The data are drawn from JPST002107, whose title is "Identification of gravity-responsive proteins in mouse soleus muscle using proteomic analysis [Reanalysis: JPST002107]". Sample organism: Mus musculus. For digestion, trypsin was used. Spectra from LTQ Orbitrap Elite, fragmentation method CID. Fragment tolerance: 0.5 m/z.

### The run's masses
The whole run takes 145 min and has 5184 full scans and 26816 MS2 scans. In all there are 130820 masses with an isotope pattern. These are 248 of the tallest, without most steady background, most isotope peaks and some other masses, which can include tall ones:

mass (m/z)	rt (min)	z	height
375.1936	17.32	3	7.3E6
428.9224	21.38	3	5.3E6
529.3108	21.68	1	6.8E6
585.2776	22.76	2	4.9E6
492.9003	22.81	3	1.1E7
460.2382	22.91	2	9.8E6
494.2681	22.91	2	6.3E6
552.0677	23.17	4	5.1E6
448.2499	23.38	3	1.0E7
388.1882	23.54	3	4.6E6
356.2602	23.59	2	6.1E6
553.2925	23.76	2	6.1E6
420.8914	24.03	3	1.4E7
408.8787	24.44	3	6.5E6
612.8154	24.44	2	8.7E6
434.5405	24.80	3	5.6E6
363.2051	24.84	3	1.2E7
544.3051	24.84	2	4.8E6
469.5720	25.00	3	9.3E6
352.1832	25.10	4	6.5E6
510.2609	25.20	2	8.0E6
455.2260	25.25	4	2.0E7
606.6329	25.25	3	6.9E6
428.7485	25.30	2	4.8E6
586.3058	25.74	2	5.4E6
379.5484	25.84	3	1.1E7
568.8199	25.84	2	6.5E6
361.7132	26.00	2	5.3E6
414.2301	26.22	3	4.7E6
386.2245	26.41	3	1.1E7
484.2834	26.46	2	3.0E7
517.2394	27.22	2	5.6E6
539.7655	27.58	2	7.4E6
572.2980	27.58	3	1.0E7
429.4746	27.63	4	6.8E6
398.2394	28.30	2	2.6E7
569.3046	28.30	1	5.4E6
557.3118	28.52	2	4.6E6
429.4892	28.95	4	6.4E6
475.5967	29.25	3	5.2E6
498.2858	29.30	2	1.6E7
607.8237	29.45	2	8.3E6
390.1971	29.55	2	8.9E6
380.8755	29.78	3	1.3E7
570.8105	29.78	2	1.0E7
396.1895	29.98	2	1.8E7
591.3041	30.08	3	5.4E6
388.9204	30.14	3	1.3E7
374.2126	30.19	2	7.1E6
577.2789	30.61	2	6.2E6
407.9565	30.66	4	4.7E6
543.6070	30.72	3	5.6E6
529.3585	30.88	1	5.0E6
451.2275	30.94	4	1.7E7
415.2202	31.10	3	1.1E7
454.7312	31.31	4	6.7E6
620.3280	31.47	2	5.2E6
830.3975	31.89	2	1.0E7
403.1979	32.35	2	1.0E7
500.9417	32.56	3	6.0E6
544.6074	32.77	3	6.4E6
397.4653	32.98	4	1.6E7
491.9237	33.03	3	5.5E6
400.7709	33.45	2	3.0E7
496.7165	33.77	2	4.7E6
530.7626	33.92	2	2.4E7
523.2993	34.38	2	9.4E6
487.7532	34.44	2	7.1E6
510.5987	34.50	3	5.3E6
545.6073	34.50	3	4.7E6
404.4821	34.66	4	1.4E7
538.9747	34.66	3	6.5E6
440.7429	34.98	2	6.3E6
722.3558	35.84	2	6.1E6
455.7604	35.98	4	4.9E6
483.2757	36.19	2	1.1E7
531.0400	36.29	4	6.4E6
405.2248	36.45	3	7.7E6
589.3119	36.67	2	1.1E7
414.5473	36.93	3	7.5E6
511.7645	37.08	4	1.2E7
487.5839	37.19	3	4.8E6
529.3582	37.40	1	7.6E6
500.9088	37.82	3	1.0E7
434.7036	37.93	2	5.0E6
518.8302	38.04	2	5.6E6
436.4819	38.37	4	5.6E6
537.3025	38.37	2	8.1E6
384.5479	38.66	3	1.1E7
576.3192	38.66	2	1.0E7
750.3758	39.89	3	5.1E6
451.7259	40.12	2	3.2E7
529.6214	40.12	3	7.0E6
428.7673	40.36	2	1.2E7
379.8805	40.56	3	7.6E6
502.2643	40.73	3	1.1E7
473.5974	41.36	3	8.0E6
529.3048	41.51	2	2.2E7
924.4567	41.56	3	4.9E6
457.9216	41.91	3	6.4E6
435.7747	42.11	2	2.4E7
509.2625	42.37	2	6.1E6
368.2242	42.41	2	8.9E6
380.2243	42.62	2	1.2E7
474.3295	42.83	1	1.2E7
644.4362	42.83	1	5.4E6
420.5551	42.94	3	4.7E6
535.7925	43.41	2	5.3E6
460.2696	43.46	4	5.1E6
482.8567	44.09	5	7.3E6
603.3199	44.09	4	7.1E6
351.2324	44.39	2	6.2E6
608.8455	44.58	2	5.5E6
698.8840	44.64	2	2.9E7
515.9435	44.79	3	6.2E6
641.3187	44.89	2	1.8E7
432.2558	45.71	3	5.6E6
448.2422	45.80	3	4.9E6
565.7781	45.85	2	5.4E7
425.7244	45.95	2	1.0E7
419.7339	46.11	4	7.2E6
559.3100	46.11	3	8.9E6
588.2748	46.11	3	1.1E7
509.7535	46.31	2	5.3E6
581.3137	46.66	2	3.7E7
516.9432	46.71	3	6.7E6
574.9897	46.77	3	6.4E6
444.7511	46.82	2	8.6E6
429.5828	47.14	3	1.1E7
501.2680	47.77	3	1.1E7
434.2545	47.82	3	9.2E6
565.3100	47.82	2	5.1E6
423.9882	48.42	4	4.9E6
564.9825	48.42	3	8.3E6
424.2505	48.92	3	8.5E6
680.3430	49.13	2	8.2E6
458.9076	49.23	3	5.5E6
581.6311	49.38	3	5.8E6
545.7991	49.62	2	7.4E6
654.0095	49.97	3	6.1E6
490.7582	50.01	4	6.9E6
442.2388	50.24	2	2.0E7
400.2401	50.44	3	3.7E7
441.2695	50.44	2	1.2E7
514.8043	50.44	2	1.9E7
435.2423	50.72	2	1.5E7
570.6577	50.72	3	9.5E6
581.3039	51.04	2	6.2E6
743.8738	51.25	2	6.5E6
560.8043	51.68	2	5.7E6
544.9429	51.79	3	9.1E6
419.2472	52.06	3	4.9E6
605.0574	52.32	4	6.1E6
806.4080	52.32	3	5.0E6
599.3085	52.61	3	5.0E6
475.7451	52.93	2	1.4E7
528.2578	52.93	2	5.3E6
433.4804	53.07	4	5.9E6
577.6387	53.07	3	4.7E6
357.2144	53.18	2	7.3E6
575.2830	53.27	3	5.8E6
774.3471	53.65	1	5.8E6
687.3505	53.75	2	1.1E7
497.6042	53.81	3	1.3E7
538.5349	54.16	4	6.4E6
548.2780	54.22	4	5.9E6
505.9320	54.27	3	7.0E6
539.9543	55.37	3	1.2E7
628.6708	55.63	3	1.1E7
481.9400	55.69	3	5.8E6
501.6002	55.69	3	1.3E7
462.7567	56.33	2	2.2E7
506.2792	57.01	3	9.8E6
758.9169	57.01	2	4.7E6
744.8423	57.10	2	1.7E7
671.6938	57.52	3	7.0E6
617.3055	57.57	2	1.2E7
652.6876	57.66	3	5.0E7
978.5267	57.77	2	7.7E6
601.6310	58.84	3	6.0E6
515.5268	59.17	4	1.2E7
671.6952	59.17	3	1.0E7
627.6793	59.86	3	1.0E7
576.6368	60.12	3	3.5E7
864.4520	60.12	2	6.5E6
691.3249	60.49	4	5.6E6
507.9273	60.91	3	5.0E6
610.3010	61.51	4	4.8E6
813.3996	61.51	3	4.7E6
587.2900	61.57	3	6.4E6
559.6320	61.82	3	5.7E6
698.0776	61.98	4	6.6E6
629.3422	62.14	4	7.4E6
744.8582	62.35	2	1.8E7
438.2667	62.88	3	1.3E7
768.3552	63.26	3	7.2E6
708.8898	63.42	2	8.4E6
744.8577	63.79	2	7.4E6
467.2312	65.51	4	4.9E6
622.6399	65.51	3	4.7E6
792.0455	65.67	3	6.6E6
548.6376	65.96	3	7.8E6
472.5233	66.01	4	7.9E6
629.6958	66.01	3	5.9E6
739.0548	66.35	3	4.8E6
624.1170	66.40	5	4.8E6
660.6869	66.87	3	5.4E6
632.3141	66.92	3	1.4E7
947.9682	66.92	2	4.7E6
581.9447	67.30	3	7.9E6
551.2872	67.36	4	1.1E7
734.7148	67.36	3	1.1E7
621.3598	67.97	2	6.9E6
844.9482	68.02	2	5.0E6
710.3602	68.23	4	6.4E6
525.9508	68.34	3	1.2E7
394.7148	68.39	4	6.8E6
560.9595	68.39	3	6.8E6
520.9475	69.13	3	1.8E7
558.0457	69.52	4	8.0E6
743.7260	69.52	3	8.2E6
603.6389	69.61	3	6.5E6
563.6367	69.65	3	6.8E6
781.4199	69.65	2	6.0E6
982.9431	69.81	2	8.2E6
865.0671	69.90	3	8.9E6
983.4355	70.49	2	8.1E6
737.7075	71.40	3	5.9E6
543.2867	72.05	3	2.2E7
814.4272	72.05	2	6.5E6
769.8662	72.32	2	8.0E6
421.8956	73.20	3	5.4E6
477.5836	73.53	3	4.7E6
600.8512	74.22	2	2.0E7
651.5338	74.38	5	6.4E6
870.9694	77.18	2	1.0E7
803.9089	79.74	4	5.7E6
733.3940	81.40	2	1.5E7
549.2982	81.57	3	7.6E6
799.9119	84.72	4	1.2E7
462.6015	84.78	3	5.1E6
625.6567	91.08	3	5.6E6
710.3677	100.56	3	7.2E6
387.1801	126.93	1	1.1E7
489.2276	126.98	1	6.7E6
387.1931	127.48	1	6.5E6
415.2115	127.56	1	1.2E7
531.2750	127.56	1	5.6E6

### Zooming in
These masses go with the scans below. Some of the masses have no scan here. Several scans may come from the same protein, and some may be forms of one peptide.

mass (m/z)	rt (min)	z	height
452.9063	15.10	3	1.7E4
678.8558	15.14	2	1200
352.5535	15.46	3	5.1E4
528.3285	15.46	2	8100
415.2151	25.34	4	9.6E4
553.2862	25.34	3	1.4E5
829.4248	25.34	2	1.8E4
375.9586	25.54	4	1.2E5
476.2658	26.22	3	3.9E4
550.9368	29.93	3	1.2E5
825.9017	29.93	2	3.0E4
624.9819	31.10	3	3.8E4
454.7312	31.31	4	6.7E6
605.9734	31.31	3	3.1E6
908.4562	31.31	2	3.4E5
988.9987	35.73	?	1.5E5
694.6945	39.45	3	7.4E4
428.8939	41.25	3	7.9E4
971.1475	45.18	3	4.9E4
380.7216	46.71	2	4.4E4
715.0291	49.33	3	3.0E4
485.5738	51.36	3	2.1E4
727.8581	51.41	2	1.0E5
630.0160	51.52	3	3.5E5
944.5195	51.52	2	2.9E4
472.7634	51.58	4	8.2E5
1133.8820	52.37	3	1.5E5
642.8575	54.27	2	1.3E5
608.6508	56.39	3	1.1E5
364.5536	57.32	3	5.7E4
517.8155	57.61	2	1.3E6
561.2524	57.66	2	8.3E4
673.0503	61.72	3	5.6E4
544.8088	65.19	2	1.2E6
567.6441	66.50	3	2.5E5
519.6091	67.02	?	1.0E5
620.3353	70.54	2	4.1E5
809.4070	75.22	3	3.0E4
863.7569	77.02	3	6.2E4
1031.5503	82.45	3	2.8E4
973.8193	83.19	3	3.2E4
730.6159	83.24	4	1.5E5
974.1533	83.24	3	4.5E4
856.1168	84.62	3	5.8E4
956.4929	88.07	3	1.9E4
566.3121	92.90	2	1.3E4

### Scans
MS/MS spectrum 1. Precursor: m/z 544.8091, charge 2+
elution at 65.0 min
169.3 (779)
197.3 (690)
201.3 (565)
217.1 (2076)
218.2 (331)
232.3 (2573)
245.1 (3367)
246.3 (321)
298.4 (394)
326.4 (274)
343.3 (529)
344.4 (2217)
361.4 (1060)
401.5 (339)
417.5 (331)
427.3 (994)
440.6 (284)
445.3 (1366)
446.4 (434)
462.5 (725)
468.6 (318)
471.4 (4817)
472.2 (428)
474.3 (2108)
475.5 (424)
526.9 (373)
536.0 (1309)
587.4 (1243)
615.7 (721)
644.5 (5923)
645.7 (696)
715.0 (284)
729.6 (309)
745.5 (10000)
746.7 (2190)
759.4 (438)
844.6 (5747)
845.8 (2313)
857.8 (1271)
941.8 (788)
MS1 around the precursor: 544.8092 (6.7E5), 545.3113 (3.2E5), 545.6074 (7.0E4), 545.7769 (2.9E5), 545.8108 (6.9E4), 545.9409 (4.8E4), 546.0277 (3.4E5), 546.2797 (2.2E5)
Peaks accounted for:
- a2, 217.1
- y2, 232.3
- b2, 245.1
- b3-18, 326.4
- y3-18, 343.3
- b3, 344.4
- y3, 361.4
- a4, 417.5
- b4-18, 427.3
- b4, 445.3
- b4 isotope, 446.4
- y9^2, 471.4
- y4, 474.3
- y4 isotope, 475.5
- prec-18^2, 536.0
- y5, 587.4
- y6, 644.5
- y6 isotope, 645.7
- y7, 745.5
- y7 isotope, 746.7
- y8, 844.6
- b8, 857.8
- y9, 941.8
Call: FPVTGLIEGR [99%]
From: Myomesin-1 (Myom1, Q62234)

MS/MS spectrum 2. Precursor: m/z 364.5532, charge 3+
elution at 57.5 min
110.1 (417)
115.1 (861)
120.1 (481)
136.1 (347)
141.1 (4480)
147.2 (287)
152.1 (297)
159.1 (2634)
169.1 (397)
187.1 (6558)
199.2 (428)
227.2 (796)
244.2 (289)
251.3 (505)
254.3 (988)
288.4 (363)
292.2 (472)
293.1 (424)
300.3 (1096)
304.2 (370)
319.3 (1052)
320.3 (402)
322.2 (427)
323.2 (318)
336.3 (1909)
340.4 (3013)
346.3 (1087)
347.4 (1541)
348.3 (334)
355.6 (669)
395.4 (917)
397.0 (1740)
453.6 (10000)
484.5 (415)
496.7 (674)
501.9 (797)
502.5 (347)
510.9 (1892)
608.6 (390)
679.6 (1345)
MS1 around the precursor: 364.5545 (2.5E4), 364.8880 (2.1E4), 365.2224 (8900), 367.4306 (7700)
Peaks accounted for:
- immonium Y, 136.1
- y1, 147.2
- a2, 159.1
- b2, 187.1
- b3, 300.3
- y5^2, 340.4
- b4-18, 395.4
- y6^2, 397.0
- y7^2, 453.6
- b5, 484.5
- y8^2, 510.9
- y4, 608.6
- y5, 679.6
Call: ADLIAYLK(cam)K [70%]
From: Cytochrome c, somatic (Cycs, P62897), if the peptide is right

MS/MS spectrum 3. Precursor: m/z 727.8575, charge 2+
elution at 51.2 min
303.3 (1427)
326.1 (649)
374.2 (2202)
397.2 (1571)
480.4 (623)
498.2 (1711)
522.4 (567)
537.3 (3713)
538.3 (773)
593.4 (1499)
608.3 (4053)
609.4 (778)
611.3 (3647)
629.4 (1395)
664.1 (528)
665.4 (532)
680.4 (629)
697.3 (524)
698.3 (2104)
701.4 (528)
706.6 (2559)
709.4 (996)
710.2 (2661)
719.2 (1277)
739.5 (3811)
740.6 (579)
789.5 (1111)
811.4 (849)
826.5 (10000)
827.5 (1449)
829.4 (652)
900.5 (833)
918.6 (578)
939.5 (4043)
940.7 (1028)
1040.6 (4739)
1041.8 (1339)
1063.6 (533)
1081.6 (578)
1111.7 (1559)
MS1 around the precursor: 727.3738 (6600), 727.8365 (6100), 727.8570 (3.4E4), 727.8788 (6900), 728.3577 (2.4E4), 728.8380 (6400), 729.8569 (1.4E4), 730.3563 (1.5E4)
Peaks accounted for:
- y3, 303.3
- b5-18, 326.1
- y4, 374.2
- b6-18, 397.2
- b7-18, 498.2
- y5, 537.3
- y5 isotope, 538.3
- y6, 608.3
- y6 isotope, 609.4
- b8-18, 611.3
- b8, 629.4
- y14^2, 664.1
- b9-18, 698.3
- prec-18^2, 719.2
- y7, 739.5
- y7 isotope, 740.6
- y8, 826.5
- y8 isotope, 827.5
- b10-18, 829.4
- b11-18, 900.5
- b11, 918.6
- y9, 939.5
- y9 isotope, 940.7
- y10, 1040.6
- y10 isotope, 1041.8
- b12-18, 1063.6
- b12, 1081.6
- y11, 1111.7
Call: AGAGSATLSMAYAGAR [99%]
From: Malate dehydrogenase, mitochondrial (Mdh2, P08249)

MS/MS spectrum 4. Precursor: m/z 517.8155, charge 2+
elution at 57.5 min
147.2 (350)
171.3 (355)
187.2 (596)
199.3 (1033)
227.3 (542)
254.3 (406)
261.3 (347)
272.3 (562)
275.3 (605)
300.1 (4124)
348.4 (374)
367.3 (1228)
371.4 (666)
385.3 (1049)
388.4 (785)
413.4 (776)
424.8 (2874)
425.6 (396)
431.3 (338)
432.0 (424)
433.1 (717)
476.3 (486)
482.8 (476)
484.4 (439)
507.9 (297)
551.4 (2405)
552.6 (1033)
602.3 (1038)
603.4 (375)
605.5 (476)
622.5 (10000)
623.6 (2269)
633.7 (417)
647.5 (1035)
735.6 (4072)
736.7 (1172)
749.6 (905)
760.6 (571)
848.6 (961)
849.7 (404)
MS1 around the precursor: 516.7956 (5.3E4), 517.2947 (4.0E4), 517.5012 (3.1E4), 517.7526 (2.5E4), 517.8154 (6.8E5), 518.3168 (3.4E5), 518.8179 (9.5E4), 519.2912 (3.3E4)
Peaks accounted for:
- y1, 147.2
- b2, 187.2
- a3, 272.3
- y2, 275.3
- b3, 300.1
- y3-17, 371.4
- a4, 385.3
- y3, 388.4
- b4, 413.4
- y7^2, 424.8
- b5, 484.4
- y4, 551.4
- y5-17, 605.5
- y5, 622.5
- y5 isotope, 623.6
- b6, 647.5
- y6, 735.6
- y6 isotope, 736.7
- b7, 760.6
- y7, 848.6
- y7 isotope, 849.7
Call: ADLIAYLKK [99%]
From: Cytochrome c, somatic (Cycs, P62897)

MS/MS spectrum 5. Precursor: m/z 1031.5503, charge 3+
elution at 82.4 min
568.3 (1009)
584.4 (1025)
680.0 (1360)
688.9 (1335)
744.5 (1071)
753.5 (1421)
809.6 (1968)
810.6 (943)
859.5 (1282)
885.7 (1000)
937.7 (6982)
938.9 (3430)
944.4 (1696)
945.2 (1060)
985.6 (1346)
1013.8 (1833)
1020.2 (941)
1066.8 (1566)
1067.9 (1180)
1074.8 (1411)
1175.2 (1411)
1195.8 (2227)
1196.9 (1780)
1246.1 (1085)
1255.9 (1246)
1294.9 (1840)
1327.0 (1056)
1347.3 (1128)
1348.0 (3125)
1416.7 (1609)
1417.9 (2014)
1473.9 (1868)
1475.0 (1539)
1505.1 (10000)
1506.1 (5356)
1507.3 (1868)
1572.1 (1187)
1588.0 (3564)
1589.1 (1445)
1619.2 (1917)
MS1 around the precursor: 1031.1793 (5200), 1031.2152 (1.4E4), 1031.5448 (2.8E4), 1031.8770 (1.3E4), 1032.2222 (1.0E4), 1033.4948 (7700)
Peaks accounted for:
- b5, 584.4
- b6, 744.5
- y14^2, 809.6
- y15^2, 859.5
- y8, 937.7
- y26^3, 944.4
- b9-18, 985.6
- b19^2, 1013.8
- y9, 1066.8
- y9 isotope, 1067.9
- b10, 1074.8
- y10, 1195.8
- y10 isotope, 1196.9
- y23-18^2, 1246.1
- y11, 1294.9
- y25^2, 1347.3
- b26^2, 1416.7
- y13, 1505.1
- y13 isotope, 1506.1
- b15, 1588.0
- b15 isotope, 1589.1
Call: NFHGQC(cam)SATASLTVLPLVEEPPREVVLK selected as M+1 [40%]
From: Titin (Ttn, A2ASS6), if the peptide is right

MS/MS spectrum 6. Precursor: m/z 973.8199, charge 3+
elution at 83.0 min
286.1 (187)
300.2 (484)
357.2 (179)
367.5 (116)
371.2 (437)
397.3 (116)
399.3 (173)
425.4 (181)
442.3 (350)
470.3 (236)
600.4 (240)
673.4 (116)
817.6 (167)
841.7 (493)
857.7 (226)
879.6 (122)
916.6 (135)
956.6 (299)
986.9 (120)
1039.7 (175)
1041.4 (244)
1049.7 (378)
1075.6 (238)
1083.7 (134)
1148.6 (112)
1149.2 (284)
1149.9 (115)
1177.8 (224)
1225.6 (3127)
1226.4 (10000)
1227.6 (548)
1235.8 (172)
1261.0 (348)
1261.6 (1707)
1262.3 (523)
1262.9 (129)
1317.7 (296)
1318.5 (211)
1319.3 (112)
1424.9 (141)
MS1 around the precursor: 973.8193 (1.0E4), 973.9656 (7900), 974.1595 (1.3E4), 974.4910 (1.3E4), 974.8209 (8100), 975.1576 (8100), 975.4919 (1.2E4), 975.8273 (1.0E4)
Peaks accounted for:
- a4, 371.2
- a5, 442.3
- b5, 470.3
- y5, 600.4
- y7, 857.7
- y20^2, 1225.6
- y21^2 or y10-17, 1261.6
- y22^2, 1317.7
Call: VGEIAPGFAYSEYEKEYEKEQALIR [90%]
From: Titin (Ttn, A2ASS6)

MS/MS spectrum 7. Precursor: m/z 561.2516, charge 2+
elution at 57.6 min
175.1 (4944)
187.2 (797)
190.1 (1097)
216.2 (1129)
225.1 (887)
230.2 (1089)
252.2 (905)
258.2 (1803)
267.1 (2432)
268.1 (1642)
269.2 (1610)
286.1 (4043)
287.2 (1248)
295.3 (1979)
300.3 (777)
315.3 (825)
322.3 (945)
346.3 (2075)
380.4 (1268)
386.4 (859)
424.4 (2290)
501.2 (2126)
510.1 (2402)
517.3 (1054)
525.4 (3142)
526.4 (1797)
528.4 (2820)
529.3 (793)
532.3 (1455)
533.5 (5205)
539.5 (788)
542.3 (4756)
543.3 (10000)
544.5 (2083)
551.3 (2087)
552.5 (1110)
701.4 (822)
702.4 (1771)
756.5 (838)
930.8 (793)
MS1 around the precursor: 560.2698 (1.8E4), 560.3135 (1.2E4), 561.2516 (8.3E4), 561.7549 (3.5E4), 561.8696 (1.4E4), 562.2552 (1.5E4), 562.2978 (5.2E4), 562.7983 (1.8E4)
Peaks accounted for: no assignments
Call: not identified

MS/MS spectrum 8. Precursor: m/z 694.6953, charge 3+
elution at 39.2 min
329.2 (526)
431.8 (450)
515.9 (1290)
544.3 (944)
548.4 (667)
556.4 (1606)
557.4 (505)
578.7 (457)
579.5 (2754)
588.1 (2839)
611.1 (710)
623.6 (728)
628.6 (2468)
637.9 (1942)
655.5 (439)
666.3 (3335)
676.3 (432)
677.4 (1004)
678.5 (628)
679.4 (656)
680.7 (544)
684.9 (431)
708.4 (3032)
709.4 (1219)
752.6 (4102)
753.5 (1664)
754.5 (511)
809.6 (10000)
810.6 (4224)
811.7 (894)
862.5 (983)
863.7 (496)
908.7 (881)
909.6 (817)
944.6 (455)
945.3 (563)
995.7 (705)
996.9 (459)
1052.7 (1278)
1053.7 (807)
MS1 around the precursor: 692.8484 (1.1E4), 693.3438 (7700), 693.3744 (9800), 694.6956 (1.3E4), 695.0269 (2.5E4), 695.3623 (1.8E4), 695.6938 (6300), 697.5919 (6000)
Peaks accounted for:
- y3, 329.2
- b8^2, 431.8
- b10^2, 515.9
- b11^2, 544.3
- y6, 556.4
- y6 isotope, 557.4
- b12^2, 588.1
- b13-18^2, 628.6
- y7, 655.5
- b14^2, 666.3
- b6, 708.4
- b6 isotope, 709.4
- y8, 752.6
- y8 isotope, 753.5
- y9, 809.6
- y9 isotope, 810.6
- b8, 862.5
- y10, 908.7
- y21^2, 944.6
- y11, 995.7
- y11 isotope, 996.9
- y12, 1052.7
- y12 isotope, 1053.7
Call: (cam)-HGNRGEPGPAGSVGPVGAVGPR [55%]; H(cam)GNRGEPGPAGSVGPVGAVGPR [10%]
From: Collagen alpha-2(I) chain (Col1a2, Q01149), if the peptide is right

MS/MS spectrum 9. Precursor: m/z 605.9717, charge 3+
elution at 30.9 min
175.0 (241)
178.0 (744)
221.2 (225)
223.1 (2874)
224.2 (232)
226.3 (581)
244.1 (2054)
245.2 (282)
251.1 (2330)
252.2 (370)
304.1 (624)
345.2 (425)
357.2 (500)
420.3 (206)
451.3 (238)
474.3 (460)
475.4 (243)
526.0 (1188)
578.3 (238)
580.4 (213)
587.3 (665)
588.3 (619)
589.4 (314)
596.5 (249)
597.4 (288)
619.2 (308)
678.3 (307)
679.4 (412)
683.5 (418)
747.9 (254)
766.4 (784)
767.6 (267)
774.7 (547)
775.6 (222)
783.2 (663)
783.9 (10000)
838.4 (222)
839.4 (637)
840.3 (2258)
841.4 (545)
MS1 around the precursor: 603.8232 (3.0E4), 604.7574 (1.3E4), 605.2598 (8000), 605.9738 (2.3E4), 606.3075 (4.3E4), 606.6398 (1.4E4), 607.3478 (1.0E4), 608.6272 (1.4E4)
Peaks accounted for:
- a2, 223.1
- b2, 251.1
- y3, 345.2
- b4, 451.3
- y4, 474.3
- y8^2 or b9^2, 526.0
- b5, 580.4
- y11^2, 683.5
- y12^2, 747.9
- y13^2, 783.9
- y14^2, 840.3
Call: HIAEEADRKYEEVAR [99%]
From: Tropomyosin alpha-3 chain (Tpm3, P21107)

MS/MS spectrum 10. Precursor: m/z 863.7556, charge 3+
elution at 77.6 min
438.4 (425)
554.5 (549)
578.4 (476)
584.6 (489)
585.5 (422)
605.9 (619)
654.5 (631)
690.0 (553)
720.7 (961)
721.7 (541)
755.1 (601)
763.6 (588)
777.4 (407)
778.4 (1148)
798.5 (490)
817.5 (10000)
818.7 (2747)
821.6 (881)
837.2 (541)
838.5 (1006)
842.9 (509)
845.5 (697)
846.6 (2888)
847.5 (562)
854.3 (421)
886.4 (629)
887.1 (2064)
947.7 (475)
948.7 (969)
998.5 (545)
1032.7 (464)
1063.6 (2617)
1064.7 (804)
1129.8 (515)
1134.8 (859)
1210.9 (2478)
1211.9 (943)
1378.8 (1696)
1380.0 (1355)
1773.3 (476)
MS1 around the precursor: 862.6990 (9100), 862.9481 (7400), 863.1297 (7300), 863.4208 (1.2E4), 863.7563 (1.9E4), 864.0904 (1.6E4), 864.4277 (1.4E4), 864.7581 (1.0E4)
Peaks accounted for:
- b4-18, 438.4
- b11^2, 605.9
- y12^2, 690.0
- y6, 720.7
- y6 isotope, 721.7
- y7, 817.5
- b8, 838.5
- b16^2, 886.4
- y8, 948.7
- y9 or b10, 1063.6
- y10, 1134.8
- b11, 1210.9
- b11 isotope, 1211.9
- y12, 1378.8
- y12 isotope, 1380.0
Call: VRAEPTPSPQFPFADMPPPDTYK selected as M+1 [90%]
From: Titin (Ttn, A2ASS6)

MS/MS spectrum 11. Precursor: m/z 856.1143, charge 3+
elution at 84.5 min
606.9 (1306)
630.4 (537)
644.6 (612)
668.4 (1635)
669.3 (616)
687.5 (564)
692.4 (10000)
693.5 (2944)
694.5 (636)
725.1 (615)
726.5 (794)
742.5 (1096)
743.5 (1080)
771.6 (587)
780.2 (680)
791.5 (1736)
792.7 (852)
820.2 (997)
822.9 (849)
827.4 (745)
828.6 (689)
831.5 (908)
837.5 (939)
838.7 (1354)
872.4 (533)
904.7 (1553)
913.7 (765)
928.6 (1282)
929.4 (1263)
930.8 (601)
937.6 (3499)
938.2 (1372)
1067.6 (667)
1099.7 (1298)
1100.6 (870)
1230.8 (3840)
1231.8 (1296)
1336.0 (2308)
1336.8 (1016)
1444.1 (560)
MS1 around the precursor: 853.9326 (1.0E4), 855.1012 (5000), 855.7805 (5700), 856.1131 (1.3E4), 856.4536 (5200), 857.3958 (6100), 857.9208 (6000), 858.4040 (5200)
Peaks accounted for:
- b12-18^2, 606.9
- y12^2, 668.4
- y6, 692.4
- y6 isotope, 693.5
- y13^2, 725.1
- b7-17, 726.5
- y7, 791.5
- y7 isotope, 792.7
- b16-18^2 or b16-17^2, 822.9
- b16^2, 831.5
- y16-18^2, 838.7
- b8, 872.4
- y8, 904.7
- b18-18^2, 928.6
- b18^2, 937.6
- y9, 1067.6
- b11-18, 1099.7
- b12, 1230.8
- b12 isotope, 1231.8
- y12, 1336.0
- y12 isotope, 1336.8
Call: RSLLSGEETGSLPGNYLVPIYSGR selected as M+1 [85%]
From: Myomesin-1 (Myom1, Q62234)

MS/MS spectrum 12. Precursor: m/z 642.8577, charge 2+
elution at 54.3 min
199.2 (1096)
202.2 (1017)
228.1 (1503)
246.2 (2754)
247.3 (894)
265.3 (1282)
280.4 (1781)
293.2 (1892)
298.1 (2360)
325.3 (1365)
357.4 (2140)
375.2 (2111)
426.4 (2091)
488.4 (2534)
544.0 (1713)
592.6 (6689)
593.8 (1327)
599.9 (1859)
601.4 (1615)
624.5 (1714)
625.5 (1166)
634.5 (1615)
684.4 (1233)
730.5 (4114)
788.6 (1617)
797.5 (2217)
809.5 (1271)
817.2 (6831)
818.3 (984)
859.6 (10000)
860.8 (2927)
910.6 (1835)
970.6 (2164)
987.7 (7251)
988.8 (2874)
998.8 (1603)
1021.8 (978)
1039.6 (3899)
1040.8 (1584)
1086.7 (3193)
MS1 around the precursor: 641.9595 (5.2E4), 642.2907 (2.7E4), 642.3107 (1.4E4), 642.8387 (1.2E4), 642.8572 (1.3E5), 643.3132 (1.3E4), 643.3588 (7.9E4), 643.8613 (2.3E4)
Peaks accounted for:
- b2, 199.2
- y2, 246.2
- b3-18, 280.4
- b3, 298.1
- y3, 375.2
- b4, 426.4
- y4, 488.4
- y9^2, 544.0
- y10^2, 592.6
- y5, 601.4
- b6, 684.4
- y6, 730.5
- b7, 797.5
- y7, 859.6
- b8, 910.6
- y8-17, 970.6
- y8, 987.7
- y8 isotope, 988.8
- b9, 1039.6
- b9 isotope, 1040.8
- y9, 1086.7
Call: TPVQEEIIEVK [99%]
From: Titin (Ttn, A2ASS6)

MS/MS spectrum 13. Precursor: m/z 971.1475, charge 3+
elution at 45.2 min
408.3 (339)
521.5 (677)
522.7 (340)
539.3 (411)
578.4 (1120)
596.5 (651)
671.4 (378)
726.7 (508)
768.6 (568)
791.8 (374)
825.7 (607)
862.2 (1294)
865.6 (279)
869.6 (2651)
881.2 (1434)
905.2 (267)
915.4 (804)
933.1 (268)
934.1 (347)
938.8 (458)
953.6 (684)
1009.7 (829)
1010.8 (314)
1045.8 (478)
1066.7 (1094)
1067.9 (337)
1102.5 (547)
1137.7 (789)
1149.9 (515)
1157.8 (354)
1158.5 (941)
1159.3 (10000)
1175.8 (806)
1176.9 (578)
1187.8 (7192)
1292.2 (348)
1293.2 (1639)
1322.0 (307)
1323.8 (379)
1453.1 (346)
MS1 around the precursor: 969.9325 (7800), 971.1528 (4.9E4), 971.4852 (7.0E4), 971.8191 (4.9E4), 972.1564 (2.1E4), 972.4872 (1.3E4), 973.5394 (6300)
Peaks accounted for:
- b5-18, 408.3
- b6-18, 521.5
- b6, 539.3
- b7-18, 578.4
- b7, 596.5
- y7, 671.4
- y16^2, 726.7
- y8, 768.6
- y9, 825.7
- y29^3, 862.2
- y30^3, 881.2
- y21^2, 933.1
- y11, 1009.7
- y11 isotope, 1010.8
- y24^2, 1045.8
- y12, 1066.7
- y12 isotope, 1067.9
- y13, 1137.7
- b14-18, 1157.8
- y26^2, 1158.5
- b14, 1175.8
- b14 isotope, 1176.9
- y29^2, 1292.2
- y15, 1323.8
Call: GLTGPIGP(ox)P(ox)GPAGAP(ox)GDKGEAGPSGPP(ox)GPTGAR [30%]; GLTGPIGPP(ox)GP(ox)AGAP(ox)GDKGEAGPSGPP(ox)GPTGAR [5%]
From: Collagen alpha-1(I) chain (Col1a1, P11087), if the peptide is right

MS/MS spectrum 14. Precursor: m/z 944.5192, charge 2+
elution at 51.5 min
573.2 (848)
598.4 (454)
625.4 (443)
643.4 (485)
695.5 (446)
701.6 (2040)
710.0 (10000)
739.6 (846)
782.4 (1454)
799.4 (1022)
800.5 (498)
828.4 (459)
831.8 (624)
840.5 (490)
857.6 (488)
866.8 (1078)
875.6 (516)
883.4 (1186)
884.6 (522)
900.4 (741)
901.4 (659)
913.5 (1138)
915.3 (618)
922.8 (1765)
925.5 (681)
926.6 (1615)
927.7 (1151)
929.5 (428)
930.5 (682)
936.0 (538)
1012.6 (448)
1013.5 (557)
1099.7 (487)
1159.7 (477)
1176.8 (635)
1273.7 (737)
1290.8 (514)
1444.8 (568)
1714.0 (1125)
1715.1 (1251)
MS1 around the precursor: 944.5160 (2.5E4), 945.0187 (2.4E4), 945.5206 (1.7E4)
Peaks accounted for:
- y4, 573.2
- b6, 598.4
- b7-17, 695.5
- y11^2, 710.0
- y6-17, 782.4
- y6, 799.4
- y6 isotope, 800.5
- b8, 875.6
- y7-17, 883.4
- y7-17 isotope, 884.6
- y7, 900.4
- y8, 1013.5
- y9-17, 1159.7
- y9, 1176.8
- y10-17, 1273.7
- y10, 1290.8
- b13, 1444.8
- b15, 1714.0
- b15 isotope, 1715.1
Call: ILAGDKNYITPEELRR [99%]
From: Alpha-actinin-3 (Actn3, O88990)

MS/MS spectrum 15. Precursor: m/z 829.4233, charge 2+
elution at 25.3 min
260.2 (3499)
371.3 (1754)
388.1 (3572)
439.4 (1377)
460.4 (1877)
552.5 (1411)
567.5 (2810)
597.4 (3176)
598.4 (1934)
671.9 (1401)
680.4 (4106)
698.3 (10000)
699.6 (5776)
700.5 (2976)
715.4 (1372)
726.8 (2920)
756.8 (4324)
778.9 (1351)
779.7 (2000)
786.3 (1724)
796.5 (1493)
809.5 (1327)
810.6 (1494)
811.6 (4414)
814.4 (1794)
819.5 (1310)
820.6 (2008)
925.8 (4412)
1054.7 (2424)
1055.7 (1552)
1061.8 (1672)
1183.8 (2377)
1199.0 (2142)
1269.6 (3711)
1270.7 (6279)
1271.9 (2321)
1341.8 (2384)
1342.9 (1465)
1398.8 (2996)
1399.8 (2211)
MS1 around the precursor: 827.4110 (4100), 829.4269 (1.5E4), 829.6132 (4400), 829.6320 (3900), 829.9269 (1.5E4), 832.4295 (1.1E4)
Peaks accounted for:
- y2, 260.2
- b4-17 or y3-18, 371.3
- b4, 388.1
- y4, 460.4
- y5, 597.4
- y6-18, 680.4
- y6, 698.3
- b7-18, 715.4
- b14^2, 756.8
- y14^2, 778.9
- y7-17, 809.5
- b8-18, 814.4
- prec-18^2, 820.6
- y8, 925.8
- y9, 1054.7
- y9 isotope, 1055.7
- b10, 1061.8
- y10, 1183.8
- b12, 1269.6
- y11, 1270.7
- y11 isotope, 1271.9
- y12, 1341.8
- y12 isotope, 1342.9
- b13, 1398.8
- b13 isotope, 1399.8
Call: TSQASEEVKTHAEIK [99%]
From: Titin (Ttn, A2ASS6)

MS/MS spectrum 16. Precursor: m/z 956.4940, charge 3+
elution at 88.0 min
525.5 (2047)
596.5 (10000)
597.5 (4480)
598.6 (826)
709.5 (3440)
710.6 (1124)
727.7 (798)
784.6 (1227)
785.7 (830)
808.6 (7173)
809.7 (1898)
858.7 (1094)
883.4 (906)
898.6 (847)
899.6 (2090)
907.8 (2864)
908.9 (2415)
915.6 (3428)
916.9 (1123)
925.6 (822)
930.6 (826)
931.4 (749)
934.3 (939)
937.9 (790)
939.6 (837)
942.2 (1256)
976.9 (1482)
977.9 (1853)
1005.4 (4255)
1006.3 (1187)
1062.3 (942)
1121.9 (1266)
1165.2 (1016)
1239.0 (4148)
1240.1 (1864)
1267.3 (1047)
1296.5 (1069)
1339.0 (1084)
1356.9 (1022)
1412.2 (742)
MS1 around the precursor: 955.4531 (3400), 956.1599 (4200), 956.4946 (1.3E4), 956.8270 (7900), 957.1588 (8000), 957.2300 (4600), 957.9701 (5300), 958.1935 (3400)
Peaks accounted for:
- y6, 596.5
- y6 isotope, 597.5
- y7, 709.5
- y7 isotope, 710.6
- b7-18, 727.7
- y8, 808.6
- y8 isotope, 809.7
- b8, 858.7
- y24^3, 883.4
- y16^2, 899.6
- y9, 907.8
- y25^3, 937.9
- y18^2, 1005.4
- y19^2, 1062.3
- y11, 1121.9
- y22^2, 1239.0
Call: GYLGPEQLPDC(cam)LK(cm)GC(cam)DVVVIPAGVPR [40%]
From: Malate dehydrogenase, mitochondrial (Mdh2, P08249), if the peptide is right

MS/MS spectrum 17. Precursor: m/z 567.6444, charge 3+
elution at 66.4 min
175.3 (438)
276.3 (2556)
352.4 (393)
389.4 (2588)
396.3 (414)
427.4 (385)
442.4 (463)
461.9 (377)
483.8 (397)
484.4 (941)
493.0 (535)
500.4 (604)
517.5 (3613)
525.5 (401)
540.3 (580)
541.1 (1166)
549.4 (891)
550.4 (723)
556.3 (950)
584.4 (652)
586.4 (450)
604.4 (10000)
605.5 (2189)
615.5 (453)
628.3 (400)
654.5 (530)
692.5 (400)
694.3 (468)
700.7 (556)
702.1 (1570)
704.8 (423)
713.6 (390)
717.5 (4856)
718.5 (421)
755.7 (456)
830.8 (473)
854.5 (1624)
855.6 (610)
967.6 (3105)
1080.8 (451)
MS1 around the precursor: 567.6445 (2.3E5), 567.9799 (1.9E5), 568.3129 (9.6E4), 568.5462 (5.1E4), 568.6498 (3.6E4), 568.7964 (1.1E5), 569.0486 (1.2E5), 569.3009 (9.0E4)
Peaks accounted for:
- y1, 175.3
- y2, 276.3
- y3, 389.4
- b7-18^2, 427.4
- y8-18^2, 442.4
- b8^2, 493.0
- y4, 517.5
- b9^2, 549.4
- y5-18, 586.4
- y5, 604.4
- y5 isotope, 605.5
- b5-17, 654.5
- b12^2, 713.6
- y6, 717.5
- y6 isotope, 718.5
- y7, 830.8
- b7-17, 854.5
- b7-17 isotope, 855.6
- b9-17, 1080.8
Call: QLEEK(carb)EALISQLTR [65%]; (carb)-QLEEKEALISQLTR [15%]
From: Myosin-6 (Myh6, Q02566), if the peptide is right

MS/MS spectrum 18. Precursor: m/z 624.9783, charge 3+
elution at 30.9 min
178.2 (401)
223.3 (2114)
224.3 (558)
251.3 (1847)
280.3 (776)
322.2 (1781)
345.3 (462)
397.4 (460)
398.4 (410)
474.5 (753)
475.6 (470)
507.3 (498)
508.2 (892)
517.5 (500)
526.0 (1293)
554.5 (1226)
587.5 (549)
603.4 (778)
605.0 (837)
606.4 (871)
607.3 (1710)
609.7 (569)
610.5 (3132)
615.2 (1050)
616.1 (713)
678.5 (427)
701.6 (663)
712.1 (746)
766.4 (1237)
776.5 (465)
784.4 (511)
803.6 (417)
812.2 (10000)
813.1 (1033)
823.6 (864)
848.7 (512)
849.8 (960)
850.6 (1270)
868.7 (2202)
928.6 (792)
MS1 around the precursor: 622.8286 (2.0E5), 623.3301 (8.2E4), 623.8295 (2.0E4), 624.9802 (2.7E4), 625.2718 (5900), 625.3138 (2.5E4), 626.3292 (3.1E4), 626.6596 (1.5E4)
Peaks accounted for:
- a2, 223.3
- b2, 251.3
- b3, 322.2
- y3, 345.3
- y4, 474.5
- b4, 508.2
- y8^2, 526.0
- b9^2, 554.5
- y5, 603.4
- y6, 766.4
- y12^2, 776.5
- y13^2, 812.2
- b7, 823.6
- b14^2, 849.8
- y14^2, 868.7
Call: HIAE(cam)EADRKYEEVAR [25%]; HIAEE(cam)ADRKYEEVAR [15%]; HIAEEAD(cam)RKYEEVAR [10%]; HIAEEADRKYE(cam)EVAR [10%]
From: Tropomyosin alpha-3 chain (Tpm3, P21107), if the peptide is right

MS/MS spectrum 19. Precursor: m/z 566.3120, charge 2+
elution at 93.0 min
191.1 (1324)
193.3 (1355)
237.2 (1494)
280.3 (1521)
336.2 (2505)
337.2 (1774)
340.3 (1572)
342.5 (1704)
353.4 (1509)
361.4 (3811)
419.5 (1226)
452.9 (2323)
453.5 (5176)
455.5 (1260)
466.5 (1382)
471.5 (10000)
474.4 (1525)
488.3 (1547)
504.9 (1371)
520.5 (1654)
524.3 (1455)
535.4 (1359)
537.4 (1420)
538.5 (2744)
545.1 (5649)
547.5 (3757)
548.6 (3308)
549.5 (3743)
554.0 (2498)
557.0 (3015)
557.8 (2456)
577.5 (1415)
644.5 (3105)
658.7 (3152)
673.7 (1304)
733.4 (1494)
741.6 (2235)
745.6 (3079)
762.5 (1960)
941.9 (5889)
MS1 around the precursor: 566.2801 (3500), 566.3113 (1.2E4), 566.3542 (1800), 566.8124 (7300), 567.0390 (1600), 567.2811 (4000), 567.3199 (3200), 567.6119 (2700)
Against scan 1, this peptide measures about 43.01 Da heavier. Shared peaks include scan 1's y3, y4, y6, y7 and y9^2. Moved by the same mass: scan 1's b4 to 488.3.
Peaks accounted for:
- b1, 191.1
- y3, 361.4
- y9^2, 471.5
- y4, 474.4
- b4, 488.3
- y6, 644.5
- y7, 745.6
Call: (carb)-FPVTGLIEGR [90%]
From: Myomesin-1 (Myom1, Q62234)

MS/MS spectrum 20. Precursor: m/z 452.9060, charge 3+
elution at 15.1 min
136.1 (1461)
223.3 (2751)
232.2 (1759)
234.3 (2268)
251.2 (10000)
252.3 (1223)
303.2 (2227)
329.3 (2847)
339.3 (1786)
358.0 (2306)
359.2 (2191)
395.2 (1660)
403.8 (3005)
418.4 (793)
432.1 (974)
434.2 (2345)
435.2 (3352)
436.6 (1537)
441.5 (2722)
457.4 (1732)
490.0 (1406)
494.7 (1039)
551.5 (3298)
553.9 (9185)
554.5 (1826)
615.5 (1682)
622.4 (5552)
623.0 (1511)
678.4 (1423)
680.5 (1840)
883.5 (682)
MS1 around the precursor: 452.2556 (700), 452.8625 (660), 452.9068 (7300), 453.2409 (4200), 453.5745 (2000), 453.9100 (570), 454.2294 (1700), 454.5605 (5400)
Peaks accounted for:
- immonium Y, 136.1
- a2, 223.3
- b2, 251.2
- y6^2, 339.3
- y7^2, 403.8
- b4-18, 418.4
- b4, 436.6
- y4, 457.4
- y9^2, 490.0
- b5, 551.5
- y10^2, 553.9
- y11^2, 622.4
- b6, 680.5
- b8-17, 883.5
Call: LHKGDEGYGRPK [99%]
From: Actin-binding Rho-activating protein (Abra, Q8BUZ1)

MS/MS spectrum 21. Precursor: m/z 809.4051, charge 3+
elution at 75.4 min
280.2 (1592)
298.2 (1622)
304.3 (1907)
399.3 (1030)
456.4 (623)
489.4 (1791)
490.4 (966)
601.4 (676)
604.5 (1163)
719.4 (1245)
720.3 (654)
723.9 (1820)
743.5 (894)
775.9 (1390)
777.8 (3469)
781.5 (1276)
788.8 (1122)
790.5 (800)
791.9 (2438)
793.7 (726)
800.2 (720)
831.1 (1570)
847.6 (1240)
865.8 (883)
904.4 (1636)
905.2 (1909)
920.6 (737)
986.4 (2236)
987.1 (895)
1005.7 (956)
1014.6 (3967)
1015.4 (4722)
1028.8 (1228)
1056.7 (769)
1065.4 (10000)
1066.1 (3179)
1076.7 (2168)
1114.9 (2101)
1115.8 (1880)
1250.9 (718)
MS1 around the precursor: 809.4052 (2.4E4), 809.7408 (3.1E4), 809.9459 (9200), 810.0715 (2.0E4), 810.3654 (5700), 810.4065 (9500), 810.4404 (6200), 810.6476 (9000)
Peaks accounted for:
- b3-18, 280.2
- b3, 298.2
- b4, 399.3
- b5, 456.4
- y3, 489.4
- b6-18, 601.4
- y4, 604.5
- y5, 719.4
- y5 isotope, 720.3
- y12^2, 723.9
- y19^3, 743.5
- y20^3, 775.9
- y13^2 or b15-18^2, 781.5
- b15^2, 790.5
- y14^2, 831.1
- y6, 847.6
- b8, 865.8
- y15^2, 904.4
- y16^2, 986.4
- y8, 1005.7
- y17^2, 1014.6
- y18^2, 1065.4
- y9, 1076.7
- y19^2, 1114.9
Call: TPVTGYFVDLKEASAKDDQWR [99%]
From: Myomesin-1 (Myom1, Q62234)

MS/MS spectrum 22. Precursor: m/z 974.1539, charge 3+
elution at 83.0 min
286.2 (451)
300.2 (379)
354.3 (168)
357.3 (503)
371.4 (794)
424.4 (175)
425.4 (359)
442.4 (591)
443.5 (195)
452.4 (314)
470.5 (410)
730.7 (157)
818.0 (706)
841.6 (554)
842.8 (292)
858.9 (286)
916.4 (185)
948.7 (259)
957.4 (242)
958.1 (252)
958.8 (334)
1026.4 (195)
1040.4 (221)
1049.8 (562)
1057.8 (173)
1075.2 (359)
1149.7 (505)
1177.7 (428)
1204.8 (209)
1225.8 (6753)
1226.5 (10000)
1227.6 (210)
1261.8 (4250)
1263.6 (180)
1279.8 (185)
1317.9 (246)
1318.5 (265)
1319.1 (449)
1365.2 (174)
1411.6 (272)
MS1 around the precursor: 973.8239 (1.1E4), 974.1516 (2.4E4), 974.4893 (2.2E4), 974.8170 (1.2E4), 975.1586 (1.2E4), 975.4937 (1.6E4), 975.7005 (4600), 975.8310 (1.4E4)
Peaks accounted for:
- b3, 286.2
- a4, 371.4
- a5, 442.4
- b5-18, 452.4
- b5, 470.5
- y15^2, 958.1
- y17^2, 1075.2
- y9, 1149.7
- y20^2, 1225.8
- y22^2, 1317.9
Call: VGEIAPGFAYSEYEKEYEKEQALIR selected as M+1 [50%]; VGEIAPGFAYSEYEKEYEKEQ(deam)ALIR [35%]
From: Titin (Ttn, A2ASS6)

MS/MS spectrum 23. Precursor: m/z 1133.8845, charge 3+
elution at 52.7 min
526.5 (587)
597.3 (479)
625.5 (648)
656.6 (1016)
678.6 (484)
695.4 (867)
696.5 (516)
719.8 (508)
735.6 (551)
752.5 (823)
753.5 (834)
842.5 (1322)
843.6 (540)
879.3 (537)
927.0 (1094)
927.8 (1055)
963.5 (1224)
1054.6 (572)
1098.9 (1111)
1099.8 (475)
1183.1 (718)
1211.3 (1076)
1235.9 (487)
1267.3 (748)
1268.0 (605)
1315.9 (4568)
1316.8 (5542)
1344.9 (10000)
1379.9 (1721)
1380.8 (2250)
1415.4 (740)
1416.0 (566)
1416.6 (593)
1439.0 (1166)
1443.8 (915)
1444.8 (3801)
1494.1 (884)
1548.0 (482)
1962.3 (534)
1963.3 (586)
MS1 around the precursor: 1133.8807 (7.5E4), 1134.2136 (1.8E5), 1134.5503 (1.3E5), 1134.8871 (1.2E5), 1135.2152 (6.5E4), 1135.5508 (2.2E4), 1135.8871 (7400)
Peaks accounted for:
- b8-17, 625.5
- y7, 656.6
- b9-18 or b17^2, 695.4
- b10-18, 752.5
- b10-17, 753.5
- y9, 842.5
- y9 isotope, 843.6
- y20^2, 927.0
- y23^2, 1054.6
- y12, 1098.9
- y12 isotope, 1099.8
- b15, 1235.9
- y28^2, 1267.3
- y29^2, 1315.9
- y31^2, 1379.9
- y32^2, 1415.4
- y16, 1439.0
- y33^2, 1443.8
- b19, 1548.0
- b23, 1962.3
- b23 isotope, 1963.3
Call: GNDGAVGAAGPP(ox)GPTGPTGPP(ox)GFP(ox)GAVGAKGEAGPQGAR [30%]
From: Collagen alpha-1(I) chain (Col1a1, P11087), if the peptide is right

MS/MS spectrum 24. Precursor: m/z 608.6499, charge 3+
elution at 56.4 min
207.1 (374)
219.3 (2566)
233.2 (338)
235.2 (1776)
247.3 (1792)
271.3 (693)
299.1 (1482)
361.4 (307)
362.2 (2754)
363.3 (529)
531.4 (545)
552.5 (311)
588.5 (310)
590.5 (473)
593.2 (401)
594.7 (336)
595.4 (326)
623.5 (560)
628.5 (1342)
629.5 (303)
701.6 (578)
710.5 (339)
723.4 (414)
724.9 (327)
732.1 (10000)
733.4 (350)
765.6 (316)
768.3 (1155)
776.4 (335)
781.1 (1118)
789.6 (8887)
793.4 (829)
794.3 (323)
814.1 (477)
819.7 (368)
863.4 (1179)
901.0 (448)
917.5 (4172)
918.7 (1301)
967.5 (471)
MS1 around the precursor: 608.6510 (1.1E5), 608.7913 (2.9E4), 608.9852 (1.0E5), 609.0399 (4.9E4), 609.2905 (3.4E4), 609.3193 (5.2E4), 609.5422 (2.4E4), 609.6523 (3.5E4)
Peaks accounted for: no assignments
Call: unassigned

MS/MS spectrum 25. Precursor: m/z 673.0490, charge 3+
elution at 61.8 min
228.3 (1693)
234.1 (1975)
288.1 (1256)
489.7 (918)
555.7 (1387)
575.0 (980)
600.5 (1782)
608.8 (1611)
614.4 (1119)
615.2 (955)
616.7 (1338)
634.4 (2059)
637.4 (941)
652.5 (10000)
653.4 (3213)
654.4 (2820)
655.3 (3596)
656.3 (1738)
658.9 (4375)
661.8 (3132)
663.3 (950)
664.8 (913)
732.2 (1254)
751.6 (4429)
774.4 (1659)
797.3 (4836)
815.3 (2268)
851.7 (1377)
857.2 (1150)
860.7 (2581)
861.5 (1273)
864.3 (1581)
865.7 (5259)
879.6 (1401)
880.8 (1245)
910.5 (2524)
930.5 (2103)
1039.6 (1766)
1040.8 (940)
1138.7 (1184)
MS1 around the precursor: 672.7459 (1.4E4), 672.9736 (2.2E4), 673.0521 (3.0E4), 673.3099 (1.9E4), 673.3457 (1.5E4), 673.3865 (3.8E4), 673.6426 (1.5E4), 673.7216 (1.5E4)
Peaks accounted for:
- y9^2, 489.7
- y6, 652.5
- y6 isotope, 653.4
- y13^2 or b13^2, 732.2
- y7, 751.6
- y15-18^2, 851.7
- y15^2, 860.7
- y8, 879.6
- b8, 910.5
- b9, 1039.6
- b9 isotope, 1040.8
- b10, 1138.7
Call: TPVQEEIIEVKVPAVHTK [99%]
From: Titin (Ttn, A2ASS6)

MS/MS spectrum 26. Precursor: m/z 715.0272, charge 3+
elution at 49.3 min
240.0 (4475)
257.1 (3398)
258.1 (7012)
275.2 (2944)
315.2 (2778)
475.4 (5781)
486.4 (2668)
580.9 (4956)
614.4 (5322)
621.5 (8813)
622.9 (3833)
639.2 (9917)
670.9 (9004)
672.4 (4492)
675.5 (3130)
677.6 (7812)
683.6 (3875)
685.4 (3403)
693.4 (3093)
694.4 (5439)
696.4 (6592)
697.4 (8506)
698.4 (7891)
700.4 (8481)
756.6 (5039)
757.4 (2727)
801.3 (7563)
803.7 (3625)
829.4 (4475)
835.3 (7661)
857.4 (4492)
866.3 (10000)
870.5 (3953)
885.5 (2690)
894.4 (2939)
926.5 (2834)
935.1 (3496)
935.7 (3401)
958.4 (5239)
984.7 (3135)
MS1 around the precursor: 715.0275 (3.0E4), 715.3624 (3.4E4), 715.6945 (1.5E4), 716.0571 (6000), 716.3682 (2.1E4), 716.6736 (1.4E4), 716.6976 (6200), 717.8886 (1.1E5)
Peaks accounted for:
- y2-18, 257.1
- y2, 275.2
- y4, 475.4
- y16^3 or b5-18, 639.2
- b11^2, 670.9
- y6, 675.5
- y17^3, 677.6
- y12^2, 694.4
- b6, 756.6
- b6 isotope, 757.4
- y14^2, 801.3
- b14^2, 835.3
- b15^2, 870.5
- y15^2, 894.4
- b16^2, 935.1
- y16^2, 958.4
- b8, 984.7
Call: LDKE(cam)NVLDRAEQAEAEQK [20%]; LDK(cam)ENVLDRAEQAEAEQK [20%]; (cam)-LDKENVLDRAEQAEAEQK [15%]
From: Tropomyosin alpha-3 chain (Tpm3, P21107), if the peptide is right

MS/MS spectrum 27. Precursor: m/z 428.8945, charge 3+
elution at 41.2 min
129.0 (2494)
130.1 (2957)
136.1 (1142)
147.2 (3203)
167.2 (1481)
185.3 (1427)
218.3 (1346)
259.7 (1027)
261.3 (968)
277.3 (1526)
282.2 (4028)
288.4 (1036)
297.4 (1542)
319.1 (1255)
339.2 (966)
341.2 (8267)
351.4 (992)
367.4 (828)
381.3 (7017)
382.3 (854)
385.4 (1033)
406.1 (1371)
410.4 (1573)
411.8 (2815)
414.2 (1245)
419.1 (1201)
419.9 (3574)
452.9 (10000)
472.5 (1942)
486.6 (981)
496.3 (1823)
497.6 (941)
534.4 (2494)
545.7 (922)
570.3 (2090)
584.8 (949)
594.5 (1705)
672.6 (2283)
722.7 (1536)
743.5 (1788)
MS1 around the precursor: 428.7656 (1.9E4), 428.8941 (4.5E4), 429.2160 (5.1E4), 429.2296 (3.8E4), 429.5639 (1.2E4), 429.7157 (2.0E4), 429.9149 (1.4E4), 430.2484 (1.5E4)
Peaks accounted for:
- y1-17, 130.1
- immonium Y, 136.1
- y1, 147.2
- a1 or b2-18^2, 167.2
- y2, 218.3
- b4^2, 282.2
- y3, 381.3
- y3 isotope, 382.3
- b7^2, 452.9
- y4, 496.3
- b8^2, 534.4
Call: (cam)-HRPDLIDYAK [45%]; H(cam)RPDLIDYAK [25%]
From: Alpha-actinin-3 (Actn3, O88990), if the peptide is right

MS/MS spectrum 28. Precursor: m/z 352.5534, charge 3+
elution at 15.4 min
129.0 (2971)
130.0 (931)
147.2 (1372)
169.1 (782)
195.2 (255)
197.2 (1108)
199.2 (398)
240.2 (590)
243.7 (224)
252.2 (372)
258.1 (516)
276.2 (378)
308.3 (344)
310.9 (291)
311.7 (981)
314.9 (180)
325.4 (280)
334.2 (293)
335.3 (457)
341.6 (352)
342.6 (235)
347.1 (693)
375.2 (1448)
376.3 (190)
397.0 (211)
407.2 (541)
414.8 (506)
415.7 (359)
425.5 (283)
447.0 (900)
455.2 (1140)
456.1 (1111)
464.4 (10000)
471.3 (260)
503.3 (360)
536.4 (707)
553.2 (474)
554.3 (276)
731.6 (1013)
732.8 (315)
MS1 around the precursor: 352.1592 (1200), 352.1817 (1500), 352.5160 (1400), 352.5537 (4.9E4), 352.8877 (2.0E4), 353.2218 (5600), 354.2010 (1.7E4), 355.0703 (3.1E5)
Peaks accounted for:
- y1-18, 129.0
- y1, 147.2
- y4^2, 252.2
- y2-18, 258.1
- y2, 276.2
- b3, 325.4
- y3, 375.2
- y3 isotope, 376.3
- b8^2 or y8-18^2, 455.2
- y8^2, 464.4
- y4, 503.3
- b5, 553.2
- y6, 731.6
- y6 isotope, 732.8
Call: KPVVEKVEK [99%]
From: Titin (Ttn, A2ASS6)

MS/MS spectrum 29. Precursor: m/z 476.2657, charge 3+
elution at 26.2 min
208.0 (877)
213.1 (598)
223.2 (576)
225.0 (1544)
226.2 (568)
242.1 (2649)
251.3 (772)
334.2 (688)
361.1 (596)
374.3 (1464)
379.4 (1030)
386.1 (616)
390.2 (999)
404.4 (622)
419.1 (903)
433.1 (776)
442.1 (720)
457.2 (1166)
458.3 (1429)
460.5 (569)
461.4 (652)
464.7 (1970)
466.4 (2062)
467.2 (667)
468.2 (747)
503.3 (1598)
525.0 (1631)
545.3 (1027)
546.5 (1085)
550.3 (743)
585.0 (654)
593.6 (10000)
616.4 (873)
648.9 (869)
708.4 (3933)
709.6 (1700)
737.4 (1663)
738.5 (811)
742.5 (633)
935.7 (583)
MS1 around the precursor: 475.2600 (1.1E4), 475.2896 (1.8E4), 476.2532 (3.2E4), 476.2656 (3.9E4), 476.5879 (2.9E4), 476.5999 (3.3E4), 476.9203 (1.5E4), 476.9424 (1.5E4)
Peaks accounted for:
- b2-17, 225.0
- b2, 242.1
- b3-18, 361.1
- b3, 379.4
- y3-17, 386.1
- y7^2, 468.2
- y8^2, 525.0
- b5-18, 545.3
- y4, 550.3
- y9^2, 593.6
- y7, 935.7
Call: LQHLAEK(cam)FQQK [50%]; LQHLAE(cam)KFQQK [20%]
From: Alpha-actinin-3 (Actn3, O88990), if the peptide is right

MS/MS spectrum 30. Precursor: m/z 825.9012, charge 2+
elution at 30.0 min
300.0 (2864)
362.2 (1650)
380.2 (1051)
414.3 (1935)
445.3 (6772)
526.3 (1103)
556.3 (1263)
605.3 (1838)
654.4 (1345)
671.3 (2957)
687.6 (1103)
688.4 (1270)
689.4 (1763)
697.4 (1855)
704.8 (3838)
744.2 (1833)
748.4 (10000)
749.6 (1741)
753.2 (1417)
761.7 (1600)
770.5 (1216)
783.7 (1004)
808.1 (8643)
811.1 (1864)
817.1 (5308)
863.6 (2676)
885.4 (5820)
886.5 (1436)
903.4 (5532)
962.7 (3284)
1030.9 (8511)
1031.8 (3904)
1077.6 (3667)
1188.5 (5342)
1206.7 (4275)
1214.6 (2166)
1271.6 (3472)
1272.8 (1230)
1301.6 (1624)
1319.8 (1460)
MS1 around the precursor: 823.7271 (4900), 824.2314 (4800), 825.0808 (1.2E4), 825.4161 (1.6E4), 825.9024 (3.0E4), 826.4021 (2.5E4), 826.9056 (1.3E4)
Peaks accounted for:
- b3-18, 362.2
- b3, 380.2
- y4, 445.3
- b5-18, 556.3
- b6-18, 671.3
- b6, 689.4
- y13^2, 704.8
- y7, 748.4
- y14^2, 761.7
- b7-18, 770.5
- prec-18^2, 817.1
- y8, 863.6
- b8-18, 885.4
- b8-18 isotope, 886.5
- b8, 903.4
- y9, 962.7
- y10, 1077.6
- b11-18, 1188.5
- b11, 1206.7
- y11, 1214.6
- y12, 1271.6
- y12 isotope, 1272.8
- b12-18, 1301.6
- b12, 1319.8
Call: EIHGHDVDGMDLGKK [99%]
From: Myozenin-2 (Myoz2, Q9JJW5)

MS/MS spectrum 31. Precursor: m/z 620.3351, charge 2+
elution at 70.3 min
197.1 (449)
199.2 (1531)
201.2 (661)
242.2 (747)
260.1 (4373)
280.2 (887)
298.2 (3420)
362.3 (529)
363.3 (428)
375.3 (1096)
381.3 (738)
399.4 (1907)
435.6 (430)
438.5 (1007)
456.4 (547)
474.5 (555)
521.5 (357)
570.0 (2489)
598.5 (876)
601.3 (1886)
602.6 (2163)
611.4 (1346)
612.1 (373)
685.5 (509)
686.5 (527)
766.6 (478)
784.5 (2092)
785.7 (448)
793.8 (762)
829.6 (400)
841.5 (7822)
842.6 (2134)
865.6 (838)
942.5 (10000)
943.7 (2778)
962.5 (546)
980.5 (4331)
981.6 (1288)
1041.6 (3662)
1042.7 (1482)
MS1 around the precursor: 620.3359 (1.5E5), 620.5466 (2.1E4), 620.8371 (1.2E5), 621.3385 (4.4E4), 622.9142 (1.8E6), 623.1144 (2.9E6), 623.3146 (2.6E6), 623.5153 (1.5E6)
Compared with scan 21, this peptide measures about 1186.54 Da lighter. Shared peaks include scan 21's b3, b4 and b8. Moved by the same mass, divided by the ion's charge: scan 21's y19^2 to 521.5 (y9^2 here).
Peaks accounted for:
- b2, 199.2
- y2-18, 242.2
- y2, 260.1
- b3-18, 280.2
- b3, 298.2
- y3, 375.3
- b4-18, 381.3
- b4, 399.4
- y4, 474.5
- y9^2, 521.5
- y10^2, 570.0
- b6-18, 601.3
- prec-18^2, 611.4
- y6, 784.5
- y6 isotope, 785.7
- y7, 841.5
- y7 isotope, 842.6
- b8, 865.6
- y8, 942.5
- y8 isotope, 943.7
- b9-18, 962.5
- b9, 980.5
- b9 isotope, 981.6
- y9, 1041.6
- y9 isotope, 1042.7
Call: TPVTGYFVDLK [99%]
From: Myomesin-1 (Myom1, Q62234)

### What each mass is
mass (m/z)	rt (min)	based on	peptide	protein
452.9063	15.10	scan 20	LHKGDEGYGRPK	Abra
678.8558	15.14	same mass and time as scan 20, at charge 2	LHKGDEGYGRPK	Abra
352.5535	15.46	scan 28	KPVVEKVEK	Ttn
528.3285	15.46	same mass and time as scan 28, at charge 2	KPVVEKVEK	Ttn
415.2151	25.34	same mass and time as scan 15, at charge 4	TSQASEEVKTHAEIK	Ttn
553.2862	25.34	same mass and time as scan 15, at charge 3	TSQASEEVKTHAEIK	Ttn
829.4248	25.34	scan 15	TSQASEEVKTHAEIK	Ttn
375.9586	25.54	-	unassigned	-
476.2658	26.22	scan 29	LQHLAEK(cam)FQQK (uncertain)	Actn3, if the peptide is right
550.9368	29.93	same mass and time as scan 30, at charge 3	EIHGHDVDGMDLGKK	Myoz2
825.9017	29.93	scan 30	EIHGHDVDGMDLGKK	Myoz2
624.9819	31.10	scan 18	HIAE(cam)EADRKYEEVAR (only a guess)	Tpm3, if the peptide is right
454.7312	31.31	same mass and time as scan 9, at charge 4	HIAEEADRKYEEVAR	Tpm3
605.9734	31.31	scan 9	HIAEEADRKYEEVAR	Tpm3
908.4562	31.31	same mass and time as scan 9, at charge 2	HIAEEADRKYEEVAR	Tpm3
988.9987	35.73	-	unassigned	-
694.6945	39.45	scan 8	(cam)-HGNRGEPGPAGSVGPVGAVGPR (uncertain)	Col1a2, if the peptide is right
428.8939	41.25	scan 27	(cam)-HRPDLIDYAK (only a guess)	Actn3, if the peptide is right
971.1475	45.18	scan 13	GLTGPIGP(ox)P(ox)GPAGAP(ox)GDKGEAGPSGPP(ox)GPTGAR (only a guess)	Col1a1, if the peptide is right
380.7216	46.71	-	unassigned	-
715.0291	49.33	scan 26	LDKE(cam)NVLDRAEQAEAEQK (only a guess)	Tpm3, if the peptide is right
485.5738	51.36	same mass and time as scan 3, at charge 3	AGAGSATLSMAYAGAR	Mdh2
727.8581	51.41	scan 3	AGAGSATLSMAYAGAR	Mdh2
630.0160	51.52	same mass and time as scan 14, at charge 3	ILAGDKNYITPEELRR	Actn3
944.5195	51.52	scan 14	ILAGDKNYITPEELRR	Actn3
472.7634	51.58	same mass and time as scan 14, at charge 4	ILAGDKNYITPEELRR	Actn3
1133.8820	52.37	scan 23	GNDGAVGAAGPP(ox)GPTGPTGPP(ox)GFP(ox)GAVGAKGEAGPQGAR (only a guess)	Col1a1, if the peptide is right
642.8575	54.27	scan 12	TPVQEEIIEVK	Ttn
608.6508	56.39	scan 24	unassigned	-
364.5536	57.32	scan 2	ADLIAYLK(cam)K (uncertain)	Cycs, if the peptide is right
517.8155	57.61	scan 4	ADLIAYLKK	Cycs
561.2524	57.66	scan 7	unassigned	-
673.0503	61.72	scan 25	TPVQEEIIEVKVPAVHTK	Ttn
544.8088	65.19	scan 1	FPVTGLIEGR	Myom1
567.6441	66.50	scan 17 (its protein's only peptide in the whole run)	QLEEK(carb)EALISQLTR (uncertain)	Myh6, if the peptide is right (rests on one peptide)
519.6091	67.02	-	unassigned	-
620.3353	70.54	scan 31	TPVTGYFVDLK	Myom1
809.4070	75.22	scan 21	TPVTGYFVDLKEASAKDDQWR	Myom1
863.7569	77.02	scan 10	VRAEPTPSPQFPFADMPPPDTYK selected as M+1	Ttn
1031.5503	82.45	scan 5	NFHGQC(cam)SATASLTVLPLVEEPPREVVLK selected as M+1 (only a guess)	Ttn, if the peptide is right
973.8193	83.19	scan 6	VGEIAPGFAYSEYEKEYEKEQALIR	Ttn
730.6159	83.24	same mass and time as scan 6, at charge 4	VGEIAPGFAYSEYEKEYEKEQALIR	Ttn
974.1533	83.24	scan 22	VGEIAPGFAYSEYEKEYEKEQALIR selected as M+1 (uncertain)	Ttn
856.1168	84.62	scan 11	RSLLSGEETGSLPGNYLVPIYSGR selected as M+1	Myom1
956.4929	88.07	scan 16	GYLGPEQLPDC(cam)LK(cm)GC(cam)DVVVIPAGVPR (only a guess)	Mdh2, if the peptide is right
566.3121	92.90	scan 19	(carb)-FPVTGLIEGR	Myom1

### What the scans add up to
- Scans 1, 11, 19, 21 and 31: 4 peptides of Myomesin-1 (Myom1, Q62234). These scans cover residues 132-155, 549-558 and 1050-1070 of its 1667 residues.
- Scans 6, 10, 12, 15, 22, 25 and 28: 6 peptides of Titin (Ttn, A2ASS6). These scans cover residues 872-894, 1204-1228, 10069-10077, 10107-10124 and 34817-34831 of its 35213 residues. Scan 5 may belong here too.